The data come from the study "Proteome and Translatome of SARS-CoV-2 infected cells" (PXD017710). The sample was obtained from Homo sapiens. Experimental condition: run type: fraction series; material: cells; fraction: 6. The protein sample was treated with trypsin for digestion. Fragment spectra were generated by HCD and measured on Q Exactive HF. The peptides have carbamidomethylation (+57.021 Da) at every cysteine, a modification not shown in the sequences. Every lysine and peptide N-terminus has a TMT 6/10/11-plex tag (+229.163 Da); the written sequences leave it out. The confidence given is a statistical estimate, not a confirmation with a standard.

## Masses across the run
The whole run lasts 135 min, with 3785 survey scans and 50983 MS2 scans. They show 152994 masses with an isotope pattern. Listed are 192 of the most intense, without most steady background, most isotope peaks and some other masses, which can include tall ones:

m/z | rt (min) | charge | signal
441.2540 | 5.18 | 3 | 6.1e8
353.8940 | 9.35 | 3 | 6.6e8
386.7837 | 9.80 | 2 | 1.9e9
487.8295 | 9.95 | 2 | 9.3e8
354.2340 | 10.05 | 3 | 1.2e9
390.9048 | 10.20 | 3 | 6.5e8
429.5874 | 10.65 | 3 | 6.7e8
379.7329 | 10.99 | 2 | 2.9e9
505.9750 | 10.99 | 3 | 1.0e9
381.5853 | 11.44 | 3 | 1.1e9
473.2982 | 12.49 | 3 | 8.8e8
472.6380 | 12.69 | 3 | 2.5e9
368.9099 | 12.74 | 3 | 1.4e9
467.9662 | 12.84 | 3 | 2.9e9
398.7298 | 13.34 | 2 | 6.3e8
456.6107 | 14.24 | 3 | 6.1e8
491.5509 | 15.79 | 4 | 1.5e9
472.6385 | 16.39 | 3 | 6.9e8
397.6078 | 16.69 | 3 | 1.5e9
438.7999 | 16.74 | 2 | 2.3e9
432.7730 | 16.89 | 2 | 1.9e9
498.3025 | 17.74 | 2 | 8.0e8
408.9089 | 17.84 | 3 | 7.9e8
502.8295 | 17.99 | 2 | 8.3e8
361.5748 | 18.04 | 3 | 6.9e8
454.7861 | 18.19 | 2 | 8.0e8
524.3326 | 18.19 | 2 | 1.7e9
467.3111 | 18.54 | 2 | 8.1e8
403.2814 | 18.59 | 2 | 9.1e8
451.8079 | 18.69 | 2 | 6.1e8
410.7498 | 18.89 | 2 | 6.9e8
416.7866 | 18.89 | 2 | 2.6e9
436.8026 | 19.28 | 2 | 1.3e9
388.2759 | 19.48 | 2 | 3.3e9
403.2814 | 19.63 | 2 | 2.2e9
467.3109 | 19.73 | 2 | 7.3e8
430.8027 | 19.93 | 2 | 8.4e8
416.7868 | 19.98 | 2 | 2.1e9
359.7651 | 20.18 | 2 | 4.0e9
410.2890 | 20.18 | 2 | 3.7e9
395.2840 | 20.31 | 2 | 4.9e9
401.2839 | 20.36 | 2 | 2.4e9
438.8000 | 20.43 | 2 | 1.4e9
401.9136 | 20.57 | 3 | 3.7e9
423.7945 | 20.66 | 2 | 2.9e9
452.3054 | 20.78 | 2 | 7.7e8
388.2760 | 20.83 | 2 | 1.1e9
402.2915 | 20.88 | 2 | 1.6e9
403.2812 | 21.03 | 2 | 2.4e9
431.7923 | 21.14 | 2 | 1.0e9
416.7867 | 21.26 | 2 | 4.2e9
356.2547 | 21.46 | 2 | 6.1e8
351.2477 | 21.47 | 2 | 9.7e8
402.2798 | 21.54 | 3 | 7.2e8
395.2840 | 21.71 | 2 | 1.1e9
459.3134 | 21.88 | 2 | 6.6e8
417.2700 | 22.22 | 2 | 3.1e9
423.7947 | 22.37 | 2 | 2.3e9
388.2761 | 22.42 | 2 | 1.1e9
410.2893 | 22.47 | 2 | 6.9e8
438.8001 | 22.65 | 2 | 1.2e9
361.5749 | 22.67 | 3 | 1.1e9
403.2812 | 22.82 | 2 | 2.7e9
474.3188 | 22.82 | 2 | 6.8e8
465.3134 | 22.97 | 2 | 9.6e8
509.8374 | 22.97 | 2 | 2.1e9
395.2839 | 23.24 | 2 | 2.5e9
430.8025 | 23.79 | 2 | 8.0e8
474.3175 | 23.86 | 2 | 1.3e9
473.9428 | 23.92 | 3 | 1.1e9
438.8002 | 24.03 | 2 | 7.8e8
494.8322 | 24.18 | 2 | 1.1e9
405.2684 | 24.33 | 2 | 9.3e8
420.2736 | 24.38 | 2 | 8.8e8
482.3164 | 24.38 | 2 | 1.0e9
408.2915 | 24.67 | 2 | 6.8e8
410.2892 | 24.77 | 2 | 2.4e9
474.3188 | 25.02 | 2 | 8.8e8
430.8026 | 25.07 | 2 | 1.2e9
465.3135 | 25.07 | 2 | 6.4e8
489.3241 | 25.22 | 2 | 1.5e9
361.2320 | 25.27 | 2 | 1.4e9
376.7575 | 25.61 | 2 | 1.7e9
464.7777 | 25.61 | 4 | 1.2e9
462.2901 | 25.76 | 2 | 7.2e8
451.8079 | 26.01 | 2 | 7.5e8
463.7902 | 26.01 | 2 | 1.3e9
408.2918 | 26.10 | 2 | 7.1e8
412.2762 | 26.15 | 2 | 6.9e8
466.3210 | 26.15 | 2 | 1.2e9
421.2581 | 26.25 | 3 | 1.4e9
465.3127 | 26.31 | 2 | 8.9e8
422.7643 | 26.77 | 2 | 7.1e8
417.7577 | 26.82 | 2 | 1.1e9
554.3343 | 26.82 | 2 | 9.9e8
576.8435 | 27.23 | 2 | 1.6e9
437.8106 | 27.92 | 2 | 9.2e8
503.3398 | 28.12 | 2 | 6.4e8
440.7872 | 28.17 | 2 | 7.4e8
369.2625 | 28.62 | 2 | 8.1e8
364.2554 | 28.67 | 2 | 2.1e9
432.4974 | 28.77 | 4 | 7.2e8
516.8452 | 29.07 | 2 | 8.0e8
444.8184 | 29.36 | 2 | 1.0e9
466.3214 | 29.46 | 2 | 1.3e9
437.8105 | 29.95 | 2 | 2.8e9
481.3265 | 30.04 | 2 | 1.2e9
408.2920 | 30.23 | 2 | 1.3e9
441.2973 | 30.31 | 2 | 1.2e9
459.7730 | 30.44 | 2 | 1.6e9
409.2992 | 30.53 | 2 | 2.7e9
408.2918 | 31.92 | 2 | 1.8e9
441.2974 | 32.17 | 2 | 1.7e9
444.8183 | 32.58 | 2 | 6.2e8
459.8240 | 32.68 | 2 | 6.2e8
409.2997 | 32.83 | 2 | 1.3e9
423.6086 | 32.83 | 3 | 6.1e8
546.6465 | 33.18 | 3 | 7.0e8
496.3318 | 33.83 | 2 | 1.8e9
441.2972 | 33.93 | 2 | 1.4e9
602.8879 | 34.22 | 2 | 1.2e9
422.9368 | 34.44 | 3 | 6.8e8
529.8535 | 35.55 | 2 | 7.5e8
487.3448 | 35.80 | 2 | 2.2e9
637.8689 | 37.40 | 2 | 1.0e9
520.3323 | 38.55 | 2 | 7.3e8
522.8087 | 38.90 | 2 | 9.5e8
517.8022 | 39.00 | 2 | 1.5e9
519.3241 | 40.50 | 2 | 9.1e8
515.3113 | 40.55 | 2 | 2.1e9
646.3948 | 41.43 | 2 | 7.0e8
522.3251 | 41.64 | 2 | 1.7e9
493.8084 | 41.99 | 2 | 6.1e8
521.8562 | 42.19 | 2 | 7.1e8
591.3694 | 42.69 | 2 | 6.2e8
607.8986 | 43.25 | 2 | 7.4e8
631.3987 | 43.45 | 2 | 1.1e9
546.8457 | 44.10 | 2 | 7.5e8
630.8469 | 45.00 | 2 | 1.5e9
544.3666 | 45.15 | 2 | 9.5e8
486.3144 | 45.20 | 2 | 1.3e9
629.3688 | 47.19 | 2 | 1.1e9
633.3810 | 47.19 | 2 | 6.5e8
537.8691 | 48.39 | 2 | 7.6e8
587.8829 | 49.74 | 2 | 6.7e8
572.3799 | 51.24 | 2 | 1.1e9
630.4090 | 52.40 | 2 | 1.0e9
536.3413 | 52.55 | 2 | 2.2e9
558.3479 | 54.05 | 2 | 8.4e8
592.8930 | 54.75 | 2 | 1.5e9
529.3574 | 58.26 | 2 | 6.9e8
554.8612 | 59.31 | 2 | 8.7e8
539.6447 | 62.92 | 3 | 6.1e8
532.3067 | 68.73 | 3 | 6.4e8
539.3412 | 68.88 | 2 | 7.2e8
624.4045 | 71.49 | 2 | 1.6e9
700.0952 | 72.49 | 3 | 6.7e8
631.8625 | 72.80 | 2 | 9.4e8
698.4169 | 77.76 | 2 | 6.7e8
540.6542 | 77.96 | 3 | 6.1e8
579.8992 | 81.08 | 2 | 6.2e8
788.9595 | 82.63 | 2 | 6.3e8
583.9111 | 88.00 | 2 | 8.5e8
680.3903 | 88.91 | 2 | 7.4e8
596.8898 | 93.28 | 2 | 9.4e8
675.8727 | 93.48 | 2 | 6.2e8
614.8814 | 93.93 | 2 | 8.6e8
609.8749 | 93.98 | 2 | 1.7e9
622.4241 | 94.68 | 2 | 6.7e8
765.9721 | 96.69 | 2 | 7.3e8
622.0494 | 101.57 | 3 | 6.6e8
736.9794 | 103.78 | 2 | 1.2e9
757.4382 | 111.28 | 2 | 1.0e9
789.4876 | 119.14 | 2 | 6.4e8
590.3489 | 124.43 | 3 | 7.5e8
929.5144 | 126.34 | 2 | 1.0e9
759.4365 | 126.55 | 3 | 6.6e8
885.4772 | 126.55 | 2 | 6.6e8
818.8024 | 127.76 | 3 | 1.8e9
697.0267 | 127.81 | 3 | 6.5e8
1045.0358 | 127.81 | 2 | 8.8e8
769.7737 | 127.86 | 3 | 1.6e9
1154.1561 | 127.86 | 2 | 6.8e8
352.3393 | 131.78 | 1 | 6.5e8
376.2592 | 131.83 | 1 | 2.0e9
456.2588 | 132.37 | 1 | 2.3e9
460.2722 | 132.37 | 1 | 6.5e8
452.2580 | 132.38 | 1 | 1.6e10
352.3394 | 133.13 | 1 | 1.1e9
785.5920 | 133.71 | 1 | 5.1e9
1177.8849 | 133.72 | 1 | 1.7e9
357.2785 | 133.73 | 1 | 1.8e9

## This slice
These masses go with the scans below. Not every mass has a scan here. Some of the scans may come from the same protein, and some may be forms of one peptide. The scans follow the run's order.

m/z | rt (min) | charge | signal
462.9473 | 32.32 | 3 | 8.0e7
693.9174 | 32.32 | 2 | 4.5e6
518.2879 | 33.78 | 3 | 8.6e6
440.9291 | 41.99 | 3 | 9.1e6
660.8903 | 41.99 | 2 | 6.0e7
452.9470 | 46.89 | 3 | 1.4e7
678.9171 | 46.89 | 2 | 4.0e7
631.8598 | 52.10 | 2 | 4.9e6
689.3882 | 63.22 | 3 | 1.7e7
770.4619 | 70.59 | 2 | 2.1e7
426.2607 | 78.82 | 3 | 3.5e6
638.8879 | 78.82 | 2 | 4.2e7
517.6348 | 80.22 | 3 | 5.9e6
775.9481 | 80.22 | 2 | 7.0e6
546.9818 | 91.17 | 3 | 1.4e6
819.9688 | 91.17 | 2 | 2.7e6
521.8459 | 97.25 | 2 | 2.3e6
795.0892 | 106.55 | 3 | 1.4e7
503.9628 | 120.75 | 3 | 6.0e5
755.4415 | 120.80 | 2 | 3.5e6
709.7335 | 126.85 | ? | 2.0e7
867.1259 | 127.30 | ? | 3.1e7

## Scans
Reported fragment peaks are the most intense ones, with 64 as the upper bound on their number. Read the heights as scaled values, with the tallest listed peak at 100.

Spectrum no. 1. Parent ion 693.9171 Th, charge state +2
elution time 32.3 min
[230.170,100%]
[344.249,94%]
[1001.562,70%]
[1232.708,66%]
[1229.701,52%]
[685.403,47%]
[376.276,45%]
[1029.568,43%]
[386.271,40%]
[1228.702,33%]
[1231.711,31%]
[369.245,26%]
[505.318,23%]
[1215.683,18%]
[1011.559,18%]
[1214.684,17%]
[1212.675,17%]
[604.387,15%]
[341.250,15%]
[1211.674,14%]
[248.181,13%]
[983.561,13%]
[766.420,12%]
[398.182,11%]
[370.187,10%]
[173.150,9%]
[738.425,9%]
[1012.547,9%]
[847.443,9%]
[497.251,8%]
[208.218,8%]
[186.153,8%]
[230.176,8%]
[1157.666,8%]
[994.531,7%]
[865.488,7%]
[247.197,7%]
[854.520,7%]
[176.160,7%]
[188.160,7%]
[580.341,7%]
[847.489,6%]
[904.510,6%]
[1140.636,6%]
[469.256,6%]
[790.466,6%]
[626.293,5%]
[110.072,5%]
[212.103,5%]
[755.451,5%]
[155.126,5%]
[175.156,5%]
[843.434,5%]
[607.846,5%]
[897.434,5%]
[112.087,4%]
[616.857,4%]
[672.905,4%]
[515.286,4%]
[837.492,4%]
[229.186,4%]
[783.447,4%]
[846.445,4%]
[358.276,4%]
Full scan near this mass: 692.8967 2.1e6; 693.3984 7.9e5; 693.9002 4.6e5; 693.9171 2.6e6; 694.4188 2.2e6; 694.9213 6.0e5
Best hit: RPGGWVEK
Probability: 99%
Other candidates: none close
Source protein: Sodium/potassium-transporting ATPase subunit alpha-1 (ATP1A1, P05023)
What each peak is: 376.276 = y1 +K, 505.318 = y2 +E, 604.387 = y3 +V, 790.466 = y4 +W, 847.489 = y5 +G, 904.510 = y6 +G, 1001.562 = y7 +P, 386.271 = b1 +R, 783.447 = b5, 1011.559 = b7 +VE, 983.561 = y7-18, 580.341 = b4-17, 766.420 = b5-17, 865.488 = b6-17, 994.531 = b7-17, 358.276 = a1, 755.451 = a5, 685.403 = prec-17^2, 212.103 = internal PGG, 398.182 = internal PGGW, 497.251 = internal PGGWV, 626.293 = internal PGGWVE, 112.087 = imm(R-17), 230.170 = tag ion

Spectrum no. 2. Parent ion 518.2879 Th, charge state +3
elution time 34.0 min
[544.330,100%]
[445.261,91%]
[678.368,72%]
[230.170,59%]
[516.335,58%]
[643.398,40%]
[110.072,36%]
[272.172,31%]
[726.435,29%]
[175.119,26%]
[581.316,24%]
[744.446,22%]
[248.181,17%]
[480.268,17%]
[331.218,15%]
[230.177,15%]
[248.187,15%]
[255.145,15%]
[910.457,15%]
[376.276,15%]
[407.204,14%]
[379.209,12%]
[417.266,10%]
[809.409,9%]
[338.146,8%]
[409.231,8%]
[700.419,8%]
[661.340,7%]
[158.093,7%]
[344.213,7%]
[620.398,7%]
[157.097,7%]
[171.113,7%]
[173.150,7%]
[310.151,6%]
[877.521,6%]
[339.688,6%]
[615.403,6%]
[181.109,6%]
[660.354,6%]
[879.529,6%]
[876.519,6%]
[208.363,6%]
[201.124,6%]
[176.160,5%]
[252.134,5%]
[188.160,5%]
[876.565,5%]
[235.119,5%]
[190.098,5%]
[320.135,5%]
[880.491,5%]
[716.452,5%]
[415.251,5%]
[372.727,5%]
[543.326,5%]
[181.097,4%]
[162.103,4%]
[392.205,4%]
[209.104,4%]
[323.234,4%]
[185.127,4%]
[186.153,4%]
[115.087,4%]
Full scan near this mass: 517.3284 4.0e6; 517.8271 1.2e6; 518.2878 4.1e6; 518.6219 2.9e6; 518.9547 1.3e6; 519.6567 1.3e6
Best hit: TNVVTMPTAHPR
Probability: 99%
Other candidates: none close
Source protein: Treacle protein (TCOF1, Q13428)
What each peak is: 175.119 = y1 +R, 272.172 = y2 +P, 409.231 = y3 +H, 480.268 = y4 +A, 581.316 = y5 +T, 678.368 = y6 +P, 339.688 = y6^2, 809.409 = y7 +M, 910.457 = y8 +T, 331.218 = b1 +T, 445.261 = b2 +N, 544.330 = b3 +V, 643.398 = b4 +V, 744.446 = b5 +T, 158.093 = y1-17, 255.145 = y2-17, 392.205 = y3-17, 660.354 = y6-18, 661.340 = y6-17, 726.435 = b5-18, 417.266 = a2, 516.335 = a3, 615.403 = a4, 716.452 = a5, 181.109 = internal AH-28, 201.124 = internal VT, 209.104 = internal AH, 235.119 = internal HP, 310.151 = internal TAH, 407.204 = internal PTAH, 110.072 = imm(H), 230.170 = tag ion

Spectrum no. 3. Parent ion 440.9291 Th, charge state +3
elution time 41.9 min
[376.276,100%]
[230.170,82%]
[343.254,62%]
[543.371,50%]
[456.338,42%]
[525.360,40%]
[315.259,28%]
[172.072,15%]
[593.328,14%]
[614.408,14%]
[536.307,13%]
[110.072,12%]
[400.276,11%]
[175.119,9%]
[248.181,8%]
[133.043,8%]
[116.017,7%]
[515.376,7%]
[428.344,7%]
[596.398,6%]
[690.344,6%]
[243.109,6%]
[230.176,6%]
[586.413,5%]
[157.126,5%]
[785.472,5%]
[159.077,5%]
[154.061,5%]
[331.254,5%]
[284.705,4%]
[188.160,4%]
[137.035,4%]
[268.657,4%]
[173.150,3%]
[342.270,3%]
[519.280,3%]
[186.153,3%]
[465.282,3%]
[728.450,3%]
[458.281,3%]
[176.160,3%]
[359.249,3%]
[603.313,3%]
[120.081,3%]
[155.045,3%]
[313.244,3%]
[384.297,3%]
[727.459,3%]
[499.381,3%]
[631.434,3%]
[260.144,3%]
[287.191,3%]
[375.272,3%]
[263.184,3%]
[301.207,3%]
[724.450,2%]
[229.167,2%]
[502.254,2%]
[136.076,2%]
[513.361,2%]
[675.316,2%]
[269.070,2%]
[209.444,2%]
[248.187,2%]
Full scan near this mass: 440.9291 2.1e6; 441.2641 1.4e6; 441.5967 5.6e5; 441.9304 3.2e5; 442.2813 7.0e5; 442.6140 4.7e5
Best hit: IISANGCK
Probability: 99%
Other candidates: none close
Source protein: Sodium/potassium-transporting ATPase subunit alpha-1 (ATP1A1, P05023)
What each peak is: 376.276 = y1 +K, 536.307 = y2 +C, 268.657 = y2^2, 593.328 = y3 +G, 343.254 = b1 +I, 456.338 = b2 +I, 543.371 = b3 +S, 614.408 = b4 +A, 728.450 = b5 +N, 785.472 = b6 +G, 359.249 = y1-17, 519.280 = y2-17, 260.144 = y2-17^2, 690.344 = y4-17, 525.360 = b3-18, 596.398 = b4-18, 315.259 = a1, 428.344 = a2, 515.376 = a3, 586.413 = a4, 159.077 = internal SA, 172.072 = internal NG, 243.109 = internal ANG, 133.043 = imm(C(cam)), 230.170 = tag ion

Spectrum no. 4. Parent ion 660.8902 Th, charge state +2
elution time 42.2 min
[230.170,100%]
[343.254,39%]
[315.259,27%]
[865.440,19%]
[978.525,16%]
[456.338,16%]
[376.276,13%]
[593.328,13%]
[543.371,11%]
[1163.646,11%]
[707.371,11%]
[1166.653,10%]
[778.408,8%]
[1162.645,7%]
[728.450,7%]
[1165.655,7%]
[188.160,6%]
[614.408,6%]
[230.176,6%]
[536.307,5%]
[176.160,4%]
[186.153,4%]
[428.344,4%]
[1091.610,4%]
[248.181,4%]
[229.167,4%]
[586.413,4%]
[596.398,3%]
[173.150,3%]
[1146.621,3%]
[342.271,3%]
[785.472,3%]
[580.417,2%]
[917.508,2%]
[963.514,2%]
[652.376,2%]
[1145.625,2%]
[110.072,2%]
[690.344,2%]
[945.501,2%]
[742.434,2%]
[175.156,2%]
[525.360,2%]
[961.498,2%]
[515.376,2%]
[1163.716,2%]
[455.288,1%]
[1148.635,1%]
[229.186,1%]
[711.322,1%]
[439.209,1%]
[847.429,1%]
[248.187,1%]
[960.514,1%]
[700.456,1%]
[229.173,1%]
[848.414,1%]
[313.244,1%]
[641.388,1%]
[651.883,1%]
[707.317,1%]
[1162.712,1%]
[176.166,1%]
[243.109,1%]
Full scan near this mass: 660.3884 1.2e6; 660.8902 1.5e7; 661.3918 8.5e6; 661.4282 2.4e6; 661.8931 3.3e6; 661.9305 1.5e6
Same neutral mass as scan 3, at another charge and at about the same time. Recurring here: that scan's b2, b3, b4, b5, b6, y1, y2 and y3.
Best hit: IISANGCK
Probability: 99%
Other candidates: none close
Source protein: Sodium/potassium-transporting ATPase subunit alpha-1 (ATP1A1, P05023)
What each peak is: 376.276 = y1 +K, 536.307 = y2 +C, 593.328 = y3 +G, 707.371 = y4 +N, 778.408 = y5 +A, 865.440 = y6 +S, 978.525 = y7 +I, 343.254 = b1 +I, 456.338 = b2 +I, 543.371 = b3 +S, 614.408 = b4 +A, 728.450 = b5 +N, 785.472 = b6 +G, 945.501 = b7 +C, 690.344 = y4-17, 847.429 = y6-18, 848.414 = y6-17, 960.514 = y7-18, 961.498 = y7-17, 525.360 = b3-18, 596.398 = b4-18, 315.259 = a1, 428.344 = a2, 515.376 = a3, 586.413 = a4, 700.456 = a5, 917.508 = a7, 651.883 = prec-18^2, 652.376 = prec-17^2, 243.109 = internal ANG, 230.170 = tag ion

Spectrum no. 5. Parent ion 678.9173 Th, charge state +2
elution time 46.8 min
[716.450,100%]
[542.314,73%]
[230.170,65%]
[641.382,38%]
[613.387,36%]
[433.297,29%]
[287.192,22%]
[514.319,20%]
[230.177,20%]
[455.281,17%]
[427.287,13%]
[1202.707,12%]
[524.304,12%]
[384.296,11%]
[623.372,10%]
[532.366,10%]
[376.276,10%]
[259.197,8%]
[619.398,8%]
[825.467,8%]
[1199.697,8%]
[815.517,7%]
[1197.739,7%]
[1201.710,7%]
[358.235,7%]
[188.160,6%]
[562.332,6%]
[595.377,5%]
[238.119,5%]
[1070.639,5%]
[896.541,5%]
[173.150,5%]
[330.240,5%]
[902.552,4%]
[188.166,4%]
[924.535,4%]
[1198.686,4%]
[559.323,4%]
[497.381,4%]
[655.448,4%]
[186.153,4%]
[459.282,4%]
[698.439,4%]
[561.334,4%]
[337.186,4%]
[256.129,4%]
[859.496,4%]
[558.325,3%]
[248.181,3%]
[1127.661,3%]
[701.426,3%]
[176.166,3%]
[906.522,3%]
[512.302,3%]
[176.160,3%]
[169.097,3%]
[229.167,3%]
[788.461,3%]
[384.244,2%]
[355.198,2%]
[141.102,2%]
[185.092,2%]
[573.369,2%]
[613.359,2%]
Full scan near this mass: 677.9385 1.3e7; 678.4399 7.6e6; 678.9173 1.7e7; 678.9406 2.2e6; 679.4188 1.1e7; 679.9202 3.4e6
Best hit: GPASVPSVGK
Probability: 99%
Other candidates: none close
Source protein: Treacle protein (TCOF1, Q13428)
What each peak is: 376.276 = y1 +K, 433.297 = y2 +G, 532.366 = y3 +V, 619.398 = y4 +S, 716.450 = y5 +P, 815.517 = y6 +V, 902.552 = y7 +S, 1070.639 = y9 +PA, 287.192 = b1 +G, 384.244 = b2 +P, 455.281 = b3 +A, 542.314 = b4 +S, 641.382 = b5 +V, 825.467 = b7 +PS, 924.535 = b8 +V, 698.439 = y5-18, 524.304 = b4-18, 623.372 = b5-18, 906.522 = b8-18, 259.197 = a1, 427.287 = a3, 514.319 = a4, 613.387 = a5, 896.541 = a8, 141.102 = internal PA-28, 169.097 = internal PA, 185.092 = internal PS, 238.119 = internal PAS-18, 256.129 = internal PAS, 355.198 = internal PASV, 230.170 = tag ion

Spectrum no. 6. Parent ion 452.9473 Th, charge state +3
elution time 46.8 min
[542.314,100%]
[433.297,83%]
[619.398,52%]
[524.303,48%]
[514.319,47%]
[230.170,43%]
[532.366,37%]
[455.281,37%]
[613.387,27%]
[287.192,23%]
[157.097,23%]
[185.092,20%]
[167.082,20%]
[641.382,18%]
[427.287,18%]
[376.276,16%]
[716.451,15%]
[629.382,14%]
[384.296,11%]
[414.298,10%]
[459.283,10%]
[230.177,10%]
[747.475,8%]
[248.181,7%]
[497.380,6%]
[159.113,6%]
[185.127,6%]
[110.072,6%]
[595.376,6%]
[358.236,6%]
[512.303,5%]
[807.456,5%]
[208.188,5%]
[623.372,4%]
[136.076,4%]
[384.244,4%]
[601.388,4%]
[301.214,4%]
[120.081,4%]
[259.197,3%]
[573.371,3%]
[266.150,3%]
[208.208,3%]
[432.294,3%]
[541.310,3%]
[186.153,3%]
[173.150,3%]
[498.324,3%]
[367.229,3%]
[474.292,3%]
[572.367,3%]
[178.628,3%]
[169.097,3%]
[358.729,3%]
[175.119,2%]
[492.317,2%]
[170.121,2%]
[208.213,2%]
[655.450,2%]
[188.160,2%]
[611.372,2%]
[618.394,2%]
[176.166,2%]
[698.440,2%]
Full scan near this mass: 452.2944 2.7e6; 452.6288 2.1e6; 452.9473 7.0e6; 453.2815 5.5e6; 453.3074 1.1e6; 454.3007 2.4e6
Same neutral mass as scan 5, in a different charge state and at about the same time. The peaks in common include that scan's b3, b4, b5, y1, y2, y3, y4 and y5.
Best hit: GPASVPSVGK
Probability: 99%
Other candidates: none close
Source protein: Treacle protein (TCOF1, Q13428)
What each peak is: 376.276 = y1 +K, 433.297 = y2 +G, 532.366 = y3 +V, 619.398 = y4 +S, 716.451 = y5 +P, 358.729 = y5^2, 287.192 = b1 +G, 384.244 = b2 +P, 455.281 = b3 +A, 542.314 = b4 +S, 641.382 = b5 +V, 601.388 = y4-18, 698.440 = y5-18, 524.303 = b4-18, 623.372 = b5-18, 807.456 = b7-18, 259.197 = a1, 427.287 = a3, 514.319 = a4, 613.387 = a5, 157.097 = internal VG, 167.082 = internal PS-18, 169.097 = internal PA, 185.092 = internal PS, 230.170 = tag ion

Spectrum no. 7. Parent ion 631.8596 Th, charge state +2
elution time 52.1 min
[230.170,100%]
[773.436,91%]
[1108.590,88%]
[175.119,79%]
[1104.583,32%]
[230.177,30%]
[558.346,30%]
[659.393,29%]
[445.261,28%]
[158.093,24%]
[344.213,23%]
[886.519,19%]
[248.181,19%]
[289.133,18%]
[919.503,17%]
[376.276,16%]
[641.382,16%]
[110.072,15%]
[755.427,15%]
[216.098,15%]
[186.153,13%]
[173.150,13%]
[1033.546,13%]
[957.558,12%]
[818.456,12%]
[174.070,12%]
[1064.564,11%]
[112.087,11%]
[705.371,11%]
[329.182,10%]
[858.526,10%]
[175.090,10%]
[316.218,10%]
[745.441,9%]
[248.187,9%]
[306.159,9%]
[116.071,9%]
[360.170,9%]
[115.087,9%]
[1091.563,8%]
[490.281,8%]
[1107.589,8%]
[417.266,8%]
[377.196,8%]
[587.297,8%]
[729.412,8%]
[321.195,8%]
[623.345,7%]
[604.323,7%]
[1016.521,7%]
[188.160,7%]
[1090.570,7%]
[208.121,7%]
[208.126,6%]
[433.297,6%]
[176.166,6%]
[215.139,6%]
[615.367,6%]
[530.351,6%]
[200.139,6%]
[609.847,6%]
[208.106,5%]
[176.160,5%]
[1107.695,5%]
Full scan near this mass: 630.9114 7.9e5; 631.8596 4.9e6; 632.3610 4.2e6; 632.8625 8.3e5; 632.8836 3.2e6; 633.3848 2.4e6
Best hit: NTLTNIAMR
Probability: 99%
Other candidates: none close
Source protein: DNA replication licensing factor MCM5 (MCM5, P33992)
What each peak is: 175.119 = y1 +R, 306.159 = y2 +M, 377.196 = y3 +A, 490.281 = y4 +I, 604.323 = y5 +N, 705.371 = y6 +T, 818.456 = y7 +L, 919.503 = y8 +T, 344.213 = b1 +N, 445.261 = b2 +T, 558.346 = b3 +L, 659.393 = b4 +T, 773.436 = b5 +N, 886.519 = b6 +I, 957.558 = b7 +A, 158.093 = y1-17, 289.133 = y2-17, 360.170 = y3-17, 587.297 = y5-17, 641.382 = b4-18, 755.427 = b5-18, 316.218 = a1, 417.266 = a2, 530.351 = a3, 745.441 = a5, 858.526 = a6, 623.345 = prec-17^2, 215.139 = internal TL, 216.098 = internal TN, 329.182 = internal LTN, 112.087 = imm(R-17), 230.170 = tag ion

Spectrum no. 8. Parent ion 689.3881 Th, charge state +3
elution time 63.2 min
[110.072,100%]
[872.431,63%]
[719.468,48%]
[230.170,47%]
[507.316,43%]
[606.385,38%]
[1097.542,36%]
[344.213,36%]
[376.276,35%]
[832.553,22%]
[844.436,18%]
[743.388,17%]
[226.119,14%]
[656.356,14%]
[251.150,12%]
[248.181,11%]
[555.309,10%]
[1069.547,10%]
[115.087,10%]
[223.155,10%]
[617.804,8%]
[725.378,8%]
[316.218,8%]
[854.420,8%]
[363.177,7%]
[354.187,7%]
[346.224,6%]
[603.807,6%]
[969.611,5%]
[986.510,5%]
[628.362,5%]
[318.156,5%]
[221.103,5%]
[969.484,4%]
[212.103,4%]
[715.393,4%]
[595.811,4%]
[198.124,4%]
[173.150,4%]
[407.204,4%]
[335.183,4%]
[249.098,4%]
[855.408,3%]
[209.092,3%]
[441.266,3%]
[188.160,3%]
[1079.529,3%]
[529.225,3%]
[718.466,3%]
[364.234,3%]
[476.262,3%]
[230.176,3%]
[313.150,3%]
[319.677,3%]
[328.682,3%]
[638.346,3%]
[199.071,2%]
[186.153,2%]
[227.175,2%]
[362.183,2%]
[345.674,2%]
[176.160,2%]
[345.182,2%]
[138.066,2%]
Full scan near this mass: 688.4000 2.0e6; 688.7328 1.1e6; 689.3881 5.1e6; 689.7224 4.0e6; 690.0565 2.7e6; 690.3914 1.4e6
Best hit: NPNTSEPQHLLVMK
Probability: 99%
Other candidates: none close
Source protein: Sodium/potassium-transporting ATPase subunit alpha-1 (ATP1A1, P05023)
What each peak is: 376.276 = y1 +K, 507.316 = y2 +M, 606.385 = y3 +V, 719.468 = y4 +L, 832.553 = y5 +L, 969.611 = y6 +H, 344.213 = b1 +N, 441.266 = b2 +P, 555.309 = b3 +N, 656.356 = b4 +T, 743.388 = b5 +S, 872.431 = b6 +E, 969.484 = b7 +P, 1097.542 = b8 +Q, 617.804 = b9^2 +H, 638.346 = b4-18, 725.378 = b5-18, 854.420 = b6-18, 855.408 = b6-17, 1079.529 = b8-18, 316.218 = a1, 628.362 = a4, 715.393 = a5, 844.436 = a6, 1069.547 = a8, 198.124 = internal PQ-28, 212.103 = internal PN, 223.155 = internal HL-28, 226.119 = internal PQ, 227.175 = internal LL, 251.150 = internal HL, 313.150 = internal PNT, 363.177 = internal PQH, 364.234 = internal HLL, 476.262 = internal PQHL, 529.225 = internal PNTSE, 110.072 = imm(H), 230.170 = tag ion

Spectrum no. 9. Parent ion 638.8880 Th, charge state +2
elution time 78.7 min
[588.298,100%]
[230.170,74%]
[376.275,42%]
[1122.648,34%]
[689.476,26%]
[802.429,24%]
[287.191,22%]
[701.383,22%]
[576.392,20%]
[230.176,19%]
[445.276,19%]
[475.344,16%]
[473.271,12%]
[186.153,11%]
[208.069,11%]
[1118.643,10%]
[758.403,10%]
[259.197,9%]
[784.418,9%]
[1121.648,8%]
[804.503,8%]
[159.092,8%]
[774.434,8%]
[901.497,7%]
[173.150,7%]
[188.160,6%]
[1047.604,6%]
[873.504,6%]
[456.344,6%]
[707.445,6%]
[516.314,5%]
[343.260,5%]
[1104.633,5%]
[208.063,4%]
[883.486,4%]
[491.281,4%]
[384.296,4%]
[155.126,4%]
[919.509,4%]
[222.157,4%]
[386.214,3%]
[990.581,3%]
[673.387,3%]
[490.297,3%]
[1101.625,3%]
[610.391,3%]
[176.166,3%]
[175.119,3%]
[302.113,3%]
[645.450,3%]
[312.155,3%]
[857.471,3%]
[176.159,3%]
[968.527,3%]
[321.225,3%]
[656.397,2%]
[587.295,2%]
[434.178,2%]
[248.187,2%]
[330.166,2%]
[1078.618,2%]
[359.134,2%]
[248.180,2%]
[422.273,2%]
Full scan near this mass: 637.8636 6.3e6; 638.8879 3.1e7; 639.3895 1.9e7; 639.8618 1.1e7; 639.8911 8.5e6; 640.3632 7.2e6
Best hit: GWDLTVK
Probability: 99%
Other candidates: none close
Source protein: Ubiquitin-like protein ISG15 (ISG15, P05161)
What each peak is: 376.275 = y1 +K, 475.344 = y2 +V, 576.392 = y3 +T, 689.476 = y4 +L, 804.503 = y5 +D, 990.581 = y6 +W, 287.191 = b1 +G, 473.271 = b2 +W, 588.298 = b3 +D, 701.383 = b4 +L, 802.429 = b5 +T, 901.497 = b6 +V, 784.418 = b5-18, 883.486 = b6-18, 259.197 = a1, 445.276 = a2, 673.387 = a4, 774.434 = a5, 873.504 = a6, 302.113 = internal WD, 312.155 = internal DLT-18, 330.166 = internal DLT, 159.092 = imm(W), 230.170 = tag ion

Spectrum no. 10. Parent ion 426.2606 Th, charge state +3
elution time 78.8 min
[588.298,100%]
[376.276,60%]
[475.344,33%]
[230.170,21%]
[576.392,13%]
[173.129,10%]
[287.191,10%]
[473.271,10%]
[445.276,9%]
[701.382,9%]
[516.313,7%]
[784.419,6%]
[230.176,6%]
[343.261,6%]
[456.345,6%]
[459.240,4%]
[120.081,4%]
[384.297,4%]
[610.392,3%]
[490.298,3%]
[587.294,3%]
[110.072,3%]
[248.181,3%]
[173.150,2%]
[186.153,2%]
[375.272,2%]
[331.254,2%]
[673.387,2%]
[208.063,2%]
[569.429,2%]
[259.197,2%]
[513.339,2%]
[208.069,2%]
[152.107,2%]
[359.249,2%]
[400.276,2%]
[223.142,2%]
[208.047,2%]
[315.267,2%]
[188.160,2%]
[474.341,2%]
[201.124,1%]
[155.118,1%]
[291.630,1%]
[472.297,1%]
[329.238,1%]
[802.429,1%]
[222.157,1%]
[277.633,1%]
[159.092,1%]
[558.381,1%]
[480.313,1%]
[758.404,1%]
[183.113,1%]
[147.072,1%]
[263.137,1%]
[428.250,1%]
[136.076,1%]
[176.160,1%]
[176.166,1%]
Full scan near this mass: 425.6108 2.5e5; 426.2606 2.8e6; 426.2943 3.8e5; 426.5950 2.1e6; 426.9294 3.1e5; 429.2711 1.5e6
Same neutral mass as scan 9, at another charge and at about the same time. The peaks in common include scan 9's b1, b2, b3, b4, b5, y1, y2 and y3.
Best hit: GWDLTVK
Probability: 99%
Other candidates: none close
Source protein: Ubiquitin-like protein ISG15 (ISG15, P05161)
What each peak is: 376.276 = y1 +K, 475.344 = y2 +V, 576.392 = y3 +T, 287.191 = b1 +G, 473.271 = b2 +W, 588.298 = b3 +D, 701.382 = b4 +L, 802.429 = b5 +T, 359.249 = y1-17, 558.381 = y3-18, 784.419 = b5-18, 259.197 = a1, 445.276 = a2, 673.387 = a4, 173.129 = internal TV-28, 183.113 = internal TV-18, 201.124 = internal TV, 159.092 = imm(W), 230.170 = tag ion

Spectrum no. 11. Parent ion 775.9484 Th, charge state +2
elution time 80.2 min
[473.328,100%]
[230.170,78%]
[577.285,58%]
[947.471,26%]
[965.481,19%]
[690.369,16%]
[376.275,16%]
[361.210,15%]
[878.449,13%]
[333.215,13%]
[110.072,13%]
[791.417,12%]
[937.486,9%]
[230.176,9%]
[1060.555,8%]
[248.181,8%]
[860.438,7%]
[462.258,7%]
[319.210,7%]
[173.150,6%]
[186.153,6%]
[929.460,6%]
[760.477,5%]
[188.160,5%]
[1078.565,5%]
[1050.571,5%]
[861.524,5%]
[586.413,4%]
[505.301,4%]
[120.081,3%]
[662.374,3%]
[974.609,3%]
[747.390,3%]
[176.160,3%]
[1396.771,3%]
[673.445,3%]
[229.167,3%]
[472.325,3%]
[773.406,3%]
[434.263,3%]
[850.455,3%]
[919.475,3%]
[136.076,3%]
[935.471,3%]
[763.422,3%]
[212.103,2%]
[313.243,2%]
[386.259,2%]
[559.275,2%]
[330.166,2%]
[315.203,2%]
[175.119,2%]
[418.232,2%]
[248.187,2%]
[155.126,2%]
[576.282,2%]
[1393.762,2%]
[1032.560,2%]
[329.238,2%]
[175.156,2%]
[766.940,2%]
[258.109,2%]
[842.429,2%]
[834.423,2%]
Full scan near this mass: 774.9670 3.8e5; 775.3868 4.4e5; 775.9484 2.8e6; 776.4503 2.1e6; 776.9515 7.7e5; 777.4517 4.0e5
Best hit: MTDLTSSIPK
Probability: 99%
Other candidates: none close
Source protein: Translation initiation factor eIF2B subunit gamma (EIF2B3, Q9NR50)
What each peak is: 376.275 = y1 +K, 473.328 = y2 +P, 586.413 = y3 +I, 673.445 = y4 +S, 760.477 = y5 +S, 861.524 = y6 +T, 974.609 = y7 +L, 361.210 = b1 +M, 462.258 = b2 +T, 577.285 = b3 +D, 690.369 = b4 +L, 791.417 = b5 +T, 878.449 = b6 +S, 965.481 = b7 +S, 1078.565 = b8 +I, 559.275 = b3-18, 773.406 = b5-18, 860.438 = b6-18, 947.471 = b7-18, 1060.555 = b8-18, 333.215 = a1, 434.263 = a2, 662.374 = a4, 763.422 = a5, 850.455 = a6, 937.486 = a7, 1050.571 = a8, 766.940 = prec-18^2, 330.166 = internal TDL, 230.170 = tag ion

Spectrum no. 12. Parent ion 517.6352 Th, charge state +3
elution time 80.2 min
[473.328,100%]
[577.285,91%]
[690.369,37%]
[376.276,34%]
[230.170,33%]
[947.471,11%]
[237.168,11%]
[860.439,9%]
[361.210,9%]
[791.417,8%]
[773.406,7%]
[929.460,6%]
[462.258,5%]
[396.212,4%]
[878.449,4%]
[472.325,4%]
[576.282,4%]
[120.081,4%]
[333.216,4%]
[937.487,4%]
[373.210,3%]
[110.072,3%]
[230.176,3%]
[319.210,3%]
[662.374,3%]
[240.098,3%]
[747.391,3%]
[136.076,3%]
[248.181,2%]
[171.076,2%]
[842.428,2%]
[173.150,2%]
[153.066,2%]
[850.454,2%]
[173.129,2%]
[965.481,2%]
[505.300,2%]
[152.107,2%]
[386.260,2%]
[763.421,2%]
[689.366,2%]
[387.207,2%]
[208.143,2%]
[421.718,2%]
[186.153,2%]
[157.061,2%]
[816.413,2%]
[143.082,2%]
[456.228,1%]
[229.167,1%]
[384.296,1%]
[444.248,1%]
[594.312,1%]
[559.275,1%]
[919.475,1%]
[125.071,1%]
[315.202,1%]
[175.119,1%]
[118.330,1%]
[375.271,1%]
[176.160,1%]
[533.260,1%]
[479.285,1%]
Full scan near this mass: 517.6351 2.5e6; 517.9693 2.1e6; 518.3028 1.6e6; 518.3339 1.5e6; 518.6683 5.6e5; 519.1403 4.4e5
Same neutral mass as scan 11, at another charge and at about the same time. Recurring here: that scan's b2, b3, b4, b5, b6, b7, y1 and y2.
Best hit: MTDLTSSIPK
Probability: 99%
Other candidates: none close
Source protein: Translation initiation factor eIF2B subunit gamma (EIF2B3, Q9NR50)
What each peak is: 376.276 = y1 +K, 473.328 = y2 +P, 237.168 = y2^2, 361.210 = b1 +M, 462.258 = b2 +T, 577.285 = b3 +D, 690.369 = b4 +L, 791.417 = b5 +T, 878.449 = b6 +S, 965.481 = b7 +S, 444.248 = b2-18, 559.275 = b3-18, 773.406 = b5-18, 860.439 = b6-18, 947.471 = b7-18, 333.216 = a1, 662.374 = a4, 763.421 = a5, 850.454 = a6, 937.487 = a7, 230.170 = tag ion

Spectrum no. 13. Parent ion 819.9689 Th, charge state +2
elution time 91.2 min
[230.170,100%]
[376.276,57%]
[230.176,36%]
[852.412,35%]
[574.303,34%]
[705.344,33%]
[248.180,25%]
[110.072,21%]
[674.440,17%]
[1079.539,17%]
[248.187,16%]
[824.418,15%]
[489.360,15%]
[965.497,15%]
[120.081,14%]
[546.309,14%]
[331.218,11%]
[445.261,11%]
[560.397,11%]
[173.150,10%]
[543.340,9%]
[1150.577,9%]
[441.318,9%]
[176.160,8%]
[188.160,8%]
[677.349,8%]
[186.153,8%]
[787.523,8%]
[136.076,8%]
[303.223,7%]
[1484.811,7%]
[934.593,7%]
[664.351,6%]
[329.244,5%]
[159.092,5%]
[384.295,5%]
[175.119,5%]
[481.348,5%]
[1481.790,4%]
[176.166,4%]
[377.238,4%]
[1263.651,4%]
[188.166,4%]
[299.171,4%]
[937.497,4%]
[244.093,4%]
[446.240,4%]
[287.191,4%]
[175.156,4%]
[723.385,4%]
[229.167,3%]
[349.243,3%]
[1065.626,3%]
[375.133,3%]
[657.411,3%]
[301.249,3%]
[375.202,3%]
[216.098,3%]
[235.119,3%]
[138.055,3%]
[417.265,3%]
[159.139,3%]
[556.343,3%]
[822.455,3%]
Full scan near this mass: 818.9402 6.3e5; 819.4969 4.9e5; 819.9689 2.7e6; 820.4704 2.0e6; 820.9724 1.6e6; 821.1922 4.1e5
Best hit: TNEMFINAIK
Probability: 99%
Other candidates: none close
Source protein: Brefeldin A-inhibited guanine nucleotide-exchange protein 1 (ARFGEF1, Q9Y6D6)
What each peak is: 376.276 = y1 +K, 489.360 = y2 +I, 560.397 = y3 +A, 674.440 = y4 +N, 787.523 = y5 +I, 934.593 = y6 +F, 1065.626 = y7 +M, 331.218 = b1 +T, 445.261 = b2 +N, 574.303 = b3 +E, 705.344 = b4 +M, 852.412 = b5 +F, 965.497 = b6 +I, 1079.539 = b7 +N, 1150.577 = b8 +A, 1263.651 = b9 +I, 657.411 = y4-17, 303.223 = a1, 417.265 = a2, 546.309 = a3, 677.349 = a4, 824.418 = a5, 937.497 = a6, 216.098 = internal NE-28, 244.093 = internal NE, 299.171 = internal INA, 375.133 = internal NEM, 375.202 = internal FIN, 446.240 = internal FINA, 120.081 = imm(F), 230.170 = tag ion

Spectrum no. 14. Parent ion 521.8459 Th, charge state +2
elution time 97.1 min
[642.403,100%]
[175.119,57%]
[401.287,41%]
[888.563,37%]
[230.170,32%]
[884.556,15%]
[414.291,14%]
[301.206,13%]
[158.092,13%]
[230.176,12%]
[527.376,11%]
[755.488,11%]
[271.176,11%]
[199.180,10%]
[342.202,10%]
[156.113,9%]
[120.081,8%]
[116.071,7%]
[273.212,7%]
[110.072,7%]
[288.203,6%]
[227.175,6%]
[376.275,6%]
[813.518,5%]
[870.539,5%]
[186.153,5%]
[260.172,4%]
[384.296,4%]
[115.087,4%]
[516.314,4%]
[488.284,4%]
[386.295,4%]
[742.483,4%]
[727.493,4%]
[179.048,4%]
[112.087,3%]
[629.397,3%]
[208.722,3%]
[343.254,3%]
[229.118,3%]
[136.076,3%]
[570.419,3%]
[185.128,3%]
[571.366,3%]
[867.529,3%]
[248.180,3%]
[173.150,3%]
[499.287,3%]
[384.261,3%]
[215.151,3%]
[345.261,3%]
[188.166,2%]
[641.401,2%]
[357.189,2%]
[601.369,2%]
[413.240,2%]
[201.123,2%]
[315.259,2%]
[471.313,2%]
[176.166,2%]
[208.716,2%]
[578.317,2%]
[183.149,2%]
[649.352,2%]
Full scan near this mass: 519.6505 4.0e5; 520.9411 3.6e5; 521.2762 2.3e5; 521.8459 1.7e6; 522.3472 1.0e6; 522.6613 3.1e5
Best hit: ALLDIIR
Probability: 85%
Other candidates: ALLDLIR (15%)
The sequence fits with Ile and with Leu.
Source protein: Acyl-CoA 6-desaturase (FADS2, O95864) (or a close relative)
What each peak is (best match): 175.119 = y1 +R, 288.203 = y2 +I, 401.287 = y3 +I, 516.314 = y4 +D, 629.397 = y5 +L, 742.483 = y6 +L, 301.206 = b1 +A, 414.291 = b2 +L, 527.376 = b3 +L, 642.403 = b4 +D, 755.488 = b5 +I, 158.092 = y1-17, 271.176 = y2-17, 384.261 = y3-17, 499.287 = y4-17, 273.212 = a1, 386.295 = a2, 727.493 = a5, 199.180 = internal LL-28, 201.123 = internal LD-28, 227.175 = internal LL, 229.118 = internal LD, 342.202 = internal LLD, 112.087 = imm(R-17), 230.170 = tag ion

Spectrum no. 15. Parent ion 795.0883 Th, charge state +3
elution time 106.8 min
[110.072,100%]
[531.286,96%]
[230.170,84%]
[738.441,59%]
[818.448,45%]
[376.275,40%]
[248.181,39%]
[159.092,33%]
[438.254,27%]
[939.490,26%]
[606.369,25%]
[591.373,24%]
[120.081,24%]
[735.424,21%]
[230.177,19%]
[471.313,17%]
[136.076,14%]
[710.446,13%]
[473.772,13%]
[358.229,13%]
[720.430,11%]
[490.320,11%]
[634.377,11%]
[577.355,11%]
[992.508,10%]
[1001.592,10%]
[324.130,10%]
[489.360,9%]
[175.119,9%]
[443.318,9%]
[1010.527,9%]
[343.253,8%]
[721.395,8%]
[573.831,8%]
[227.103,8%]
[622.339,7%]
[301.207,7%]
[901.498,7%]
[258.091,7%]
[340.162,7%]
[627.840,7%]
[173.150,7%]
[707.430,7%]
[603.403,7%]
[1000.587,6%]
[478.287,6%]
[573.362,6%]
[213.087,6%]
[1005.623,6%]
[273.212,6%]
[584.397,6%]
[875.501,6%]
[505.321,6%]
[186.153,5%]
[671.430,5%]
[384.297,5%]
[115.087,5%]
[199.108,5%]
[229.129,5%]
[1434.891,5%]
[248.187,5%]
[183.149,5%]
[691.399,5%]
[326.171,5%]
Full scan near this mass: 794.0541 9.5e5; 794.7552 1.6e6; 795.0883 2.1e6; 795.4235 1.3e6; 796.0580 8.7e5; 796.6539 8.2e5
Best hit: none found

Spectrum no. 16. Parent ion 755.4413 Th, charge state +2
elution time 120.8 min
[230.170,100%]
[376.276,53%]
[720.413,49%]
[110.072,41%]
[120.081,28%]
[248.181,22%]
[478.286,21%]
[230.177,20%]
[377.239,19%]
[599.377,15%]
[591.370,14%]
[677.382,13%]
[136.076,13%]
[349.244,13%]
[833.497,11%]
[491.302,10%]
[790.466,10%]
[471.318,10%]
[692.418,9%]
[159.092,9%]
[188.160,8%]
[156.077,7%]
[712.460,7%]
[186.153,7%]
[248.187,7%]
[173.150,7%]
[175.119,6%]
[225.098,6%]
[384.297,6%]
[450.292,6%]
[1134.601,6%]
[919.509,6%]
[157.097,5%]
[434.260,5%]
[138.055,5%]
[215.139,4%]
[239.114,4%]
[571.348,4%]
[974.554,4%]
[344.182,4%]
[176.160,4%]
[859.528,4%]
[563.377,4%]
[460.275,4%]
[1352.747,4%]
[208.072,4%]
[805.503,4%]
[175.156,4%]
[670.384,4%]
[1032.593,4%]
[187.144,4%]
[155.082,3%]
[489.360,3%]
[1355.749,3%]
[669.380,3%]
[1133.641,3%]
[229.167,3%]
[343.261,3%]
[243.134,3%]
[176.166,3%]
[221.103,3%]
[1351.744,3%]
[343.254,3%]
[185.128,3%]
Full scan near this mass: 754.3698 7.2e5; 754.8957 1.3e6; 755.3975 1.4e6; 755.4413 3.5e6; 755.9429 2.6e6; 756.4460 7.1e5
Best hit: FTLEIWDK
Probability: 99%
Other candidates: none close
Source protein: Brefeldin A-inhibited guanine nucleotide-exchange protein 1 (ARFGEF1, Q9Y6D6)
What each peak is: 376.276 = y1 +K, 491.302 = y2 +D, 677.382 = y3 +W, 790.466 = y4 +I, 919.509 = y5 +E, 1032.593 = y6 +L, 1133.641 = y7 +T, 377.239 = b1 +F, 478.286 = b2 +T, 591.370 = b3 +L, 720.413 = b4 +E, 833.497 = b5 +I, 1134.601 = b7 +WD, 460.275 = b2-18, 349.244 = a1, 450.292 = a2, 563.377 = a3, 692.418 = a4, 805.503 = a5, 187.144 = internal TL-28, 215.139 = internal TL, 243.134 = internal LE, 344.182 = internal TLE, 120.081 = imm(F), 159.092 = imm(W), 230.170 = tag ion

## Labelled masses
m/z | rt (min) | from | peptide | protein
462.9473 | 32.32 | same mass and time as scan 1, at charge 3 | RPGGWVEK | ATP1A1
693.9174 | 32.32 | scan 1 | RPGGWVEK | ATP1A1
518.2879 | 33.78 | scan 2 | TNVVTMPTAHPR | TCOF1
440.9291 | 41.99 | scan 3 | IISANGCK | ATP1A1
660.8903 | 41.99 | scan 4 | IISANGCK | ATP1A1
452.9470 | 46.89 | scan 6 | GPASVPSVGK | TCOF1
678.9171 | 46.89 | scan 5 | GPASVPSVGK | TCOF1
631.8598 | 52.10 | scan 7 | NTLTNIAMR | MCM5
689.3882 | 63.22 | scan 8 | NPNTSEPQHLLVMK | ATP1A1
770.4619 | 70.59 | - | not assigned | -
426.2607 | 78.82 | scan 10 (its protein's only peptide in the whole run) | GWDLTVK | ISG15 (rests on one peptide)
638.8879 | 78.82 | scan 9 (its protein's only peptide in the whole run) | GWDLTVK | ISG15 (rests on one peptide)
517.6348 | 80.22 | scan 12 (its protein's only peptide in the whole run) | MTDLTSSIPK | EIF2B3 (rests on one peptide)
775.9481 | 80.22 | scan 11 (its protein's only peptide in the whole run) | MTDLTSSIPK | EIF2B3 (rests on one peptide)
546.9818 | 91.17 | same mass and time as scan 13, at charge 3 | TNEMFINAIK | ARFGEF1
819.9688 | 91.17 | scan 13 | TNEMFINAIK | ARFGEF1
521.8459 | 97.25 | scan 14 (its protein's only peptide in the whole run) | ALLDIIR | FADS2 (or a close relative) (rests on one peptide)
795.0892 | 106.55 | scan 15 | not assigned | -
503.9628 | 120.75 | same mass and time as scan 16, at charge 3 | FTLEIWDK | ARFGEF1
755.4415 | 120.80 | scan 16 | FTLEIWDK | ARFGEF1
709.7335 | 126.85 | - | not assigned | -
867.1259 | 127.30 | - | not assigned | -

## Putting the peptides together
- Scans 1, 3, 4 and 8: 3 peptides of Sodium/potassium-transporting ATPase subunit alpha-1 (ATP1A1, P05023). These scans cover residues 205-212, 495-508 and 1012-1019 of its 1023 residues.
- Scans 2, 5 and 6: 2 peptides of Treacle protein (TCOF1, Q13428). These scans cover residues 843-852 and 1019-1030 of its 1488 residues.
- Scans 13 and 16: 2 peptides of Brefeldin A-inhibited guanine nucleotide-exchange protein 1 (ARFGEF1, Q9Y6D6). These scans cover residues 473-482 and 1515-1522 of its 1849 residues.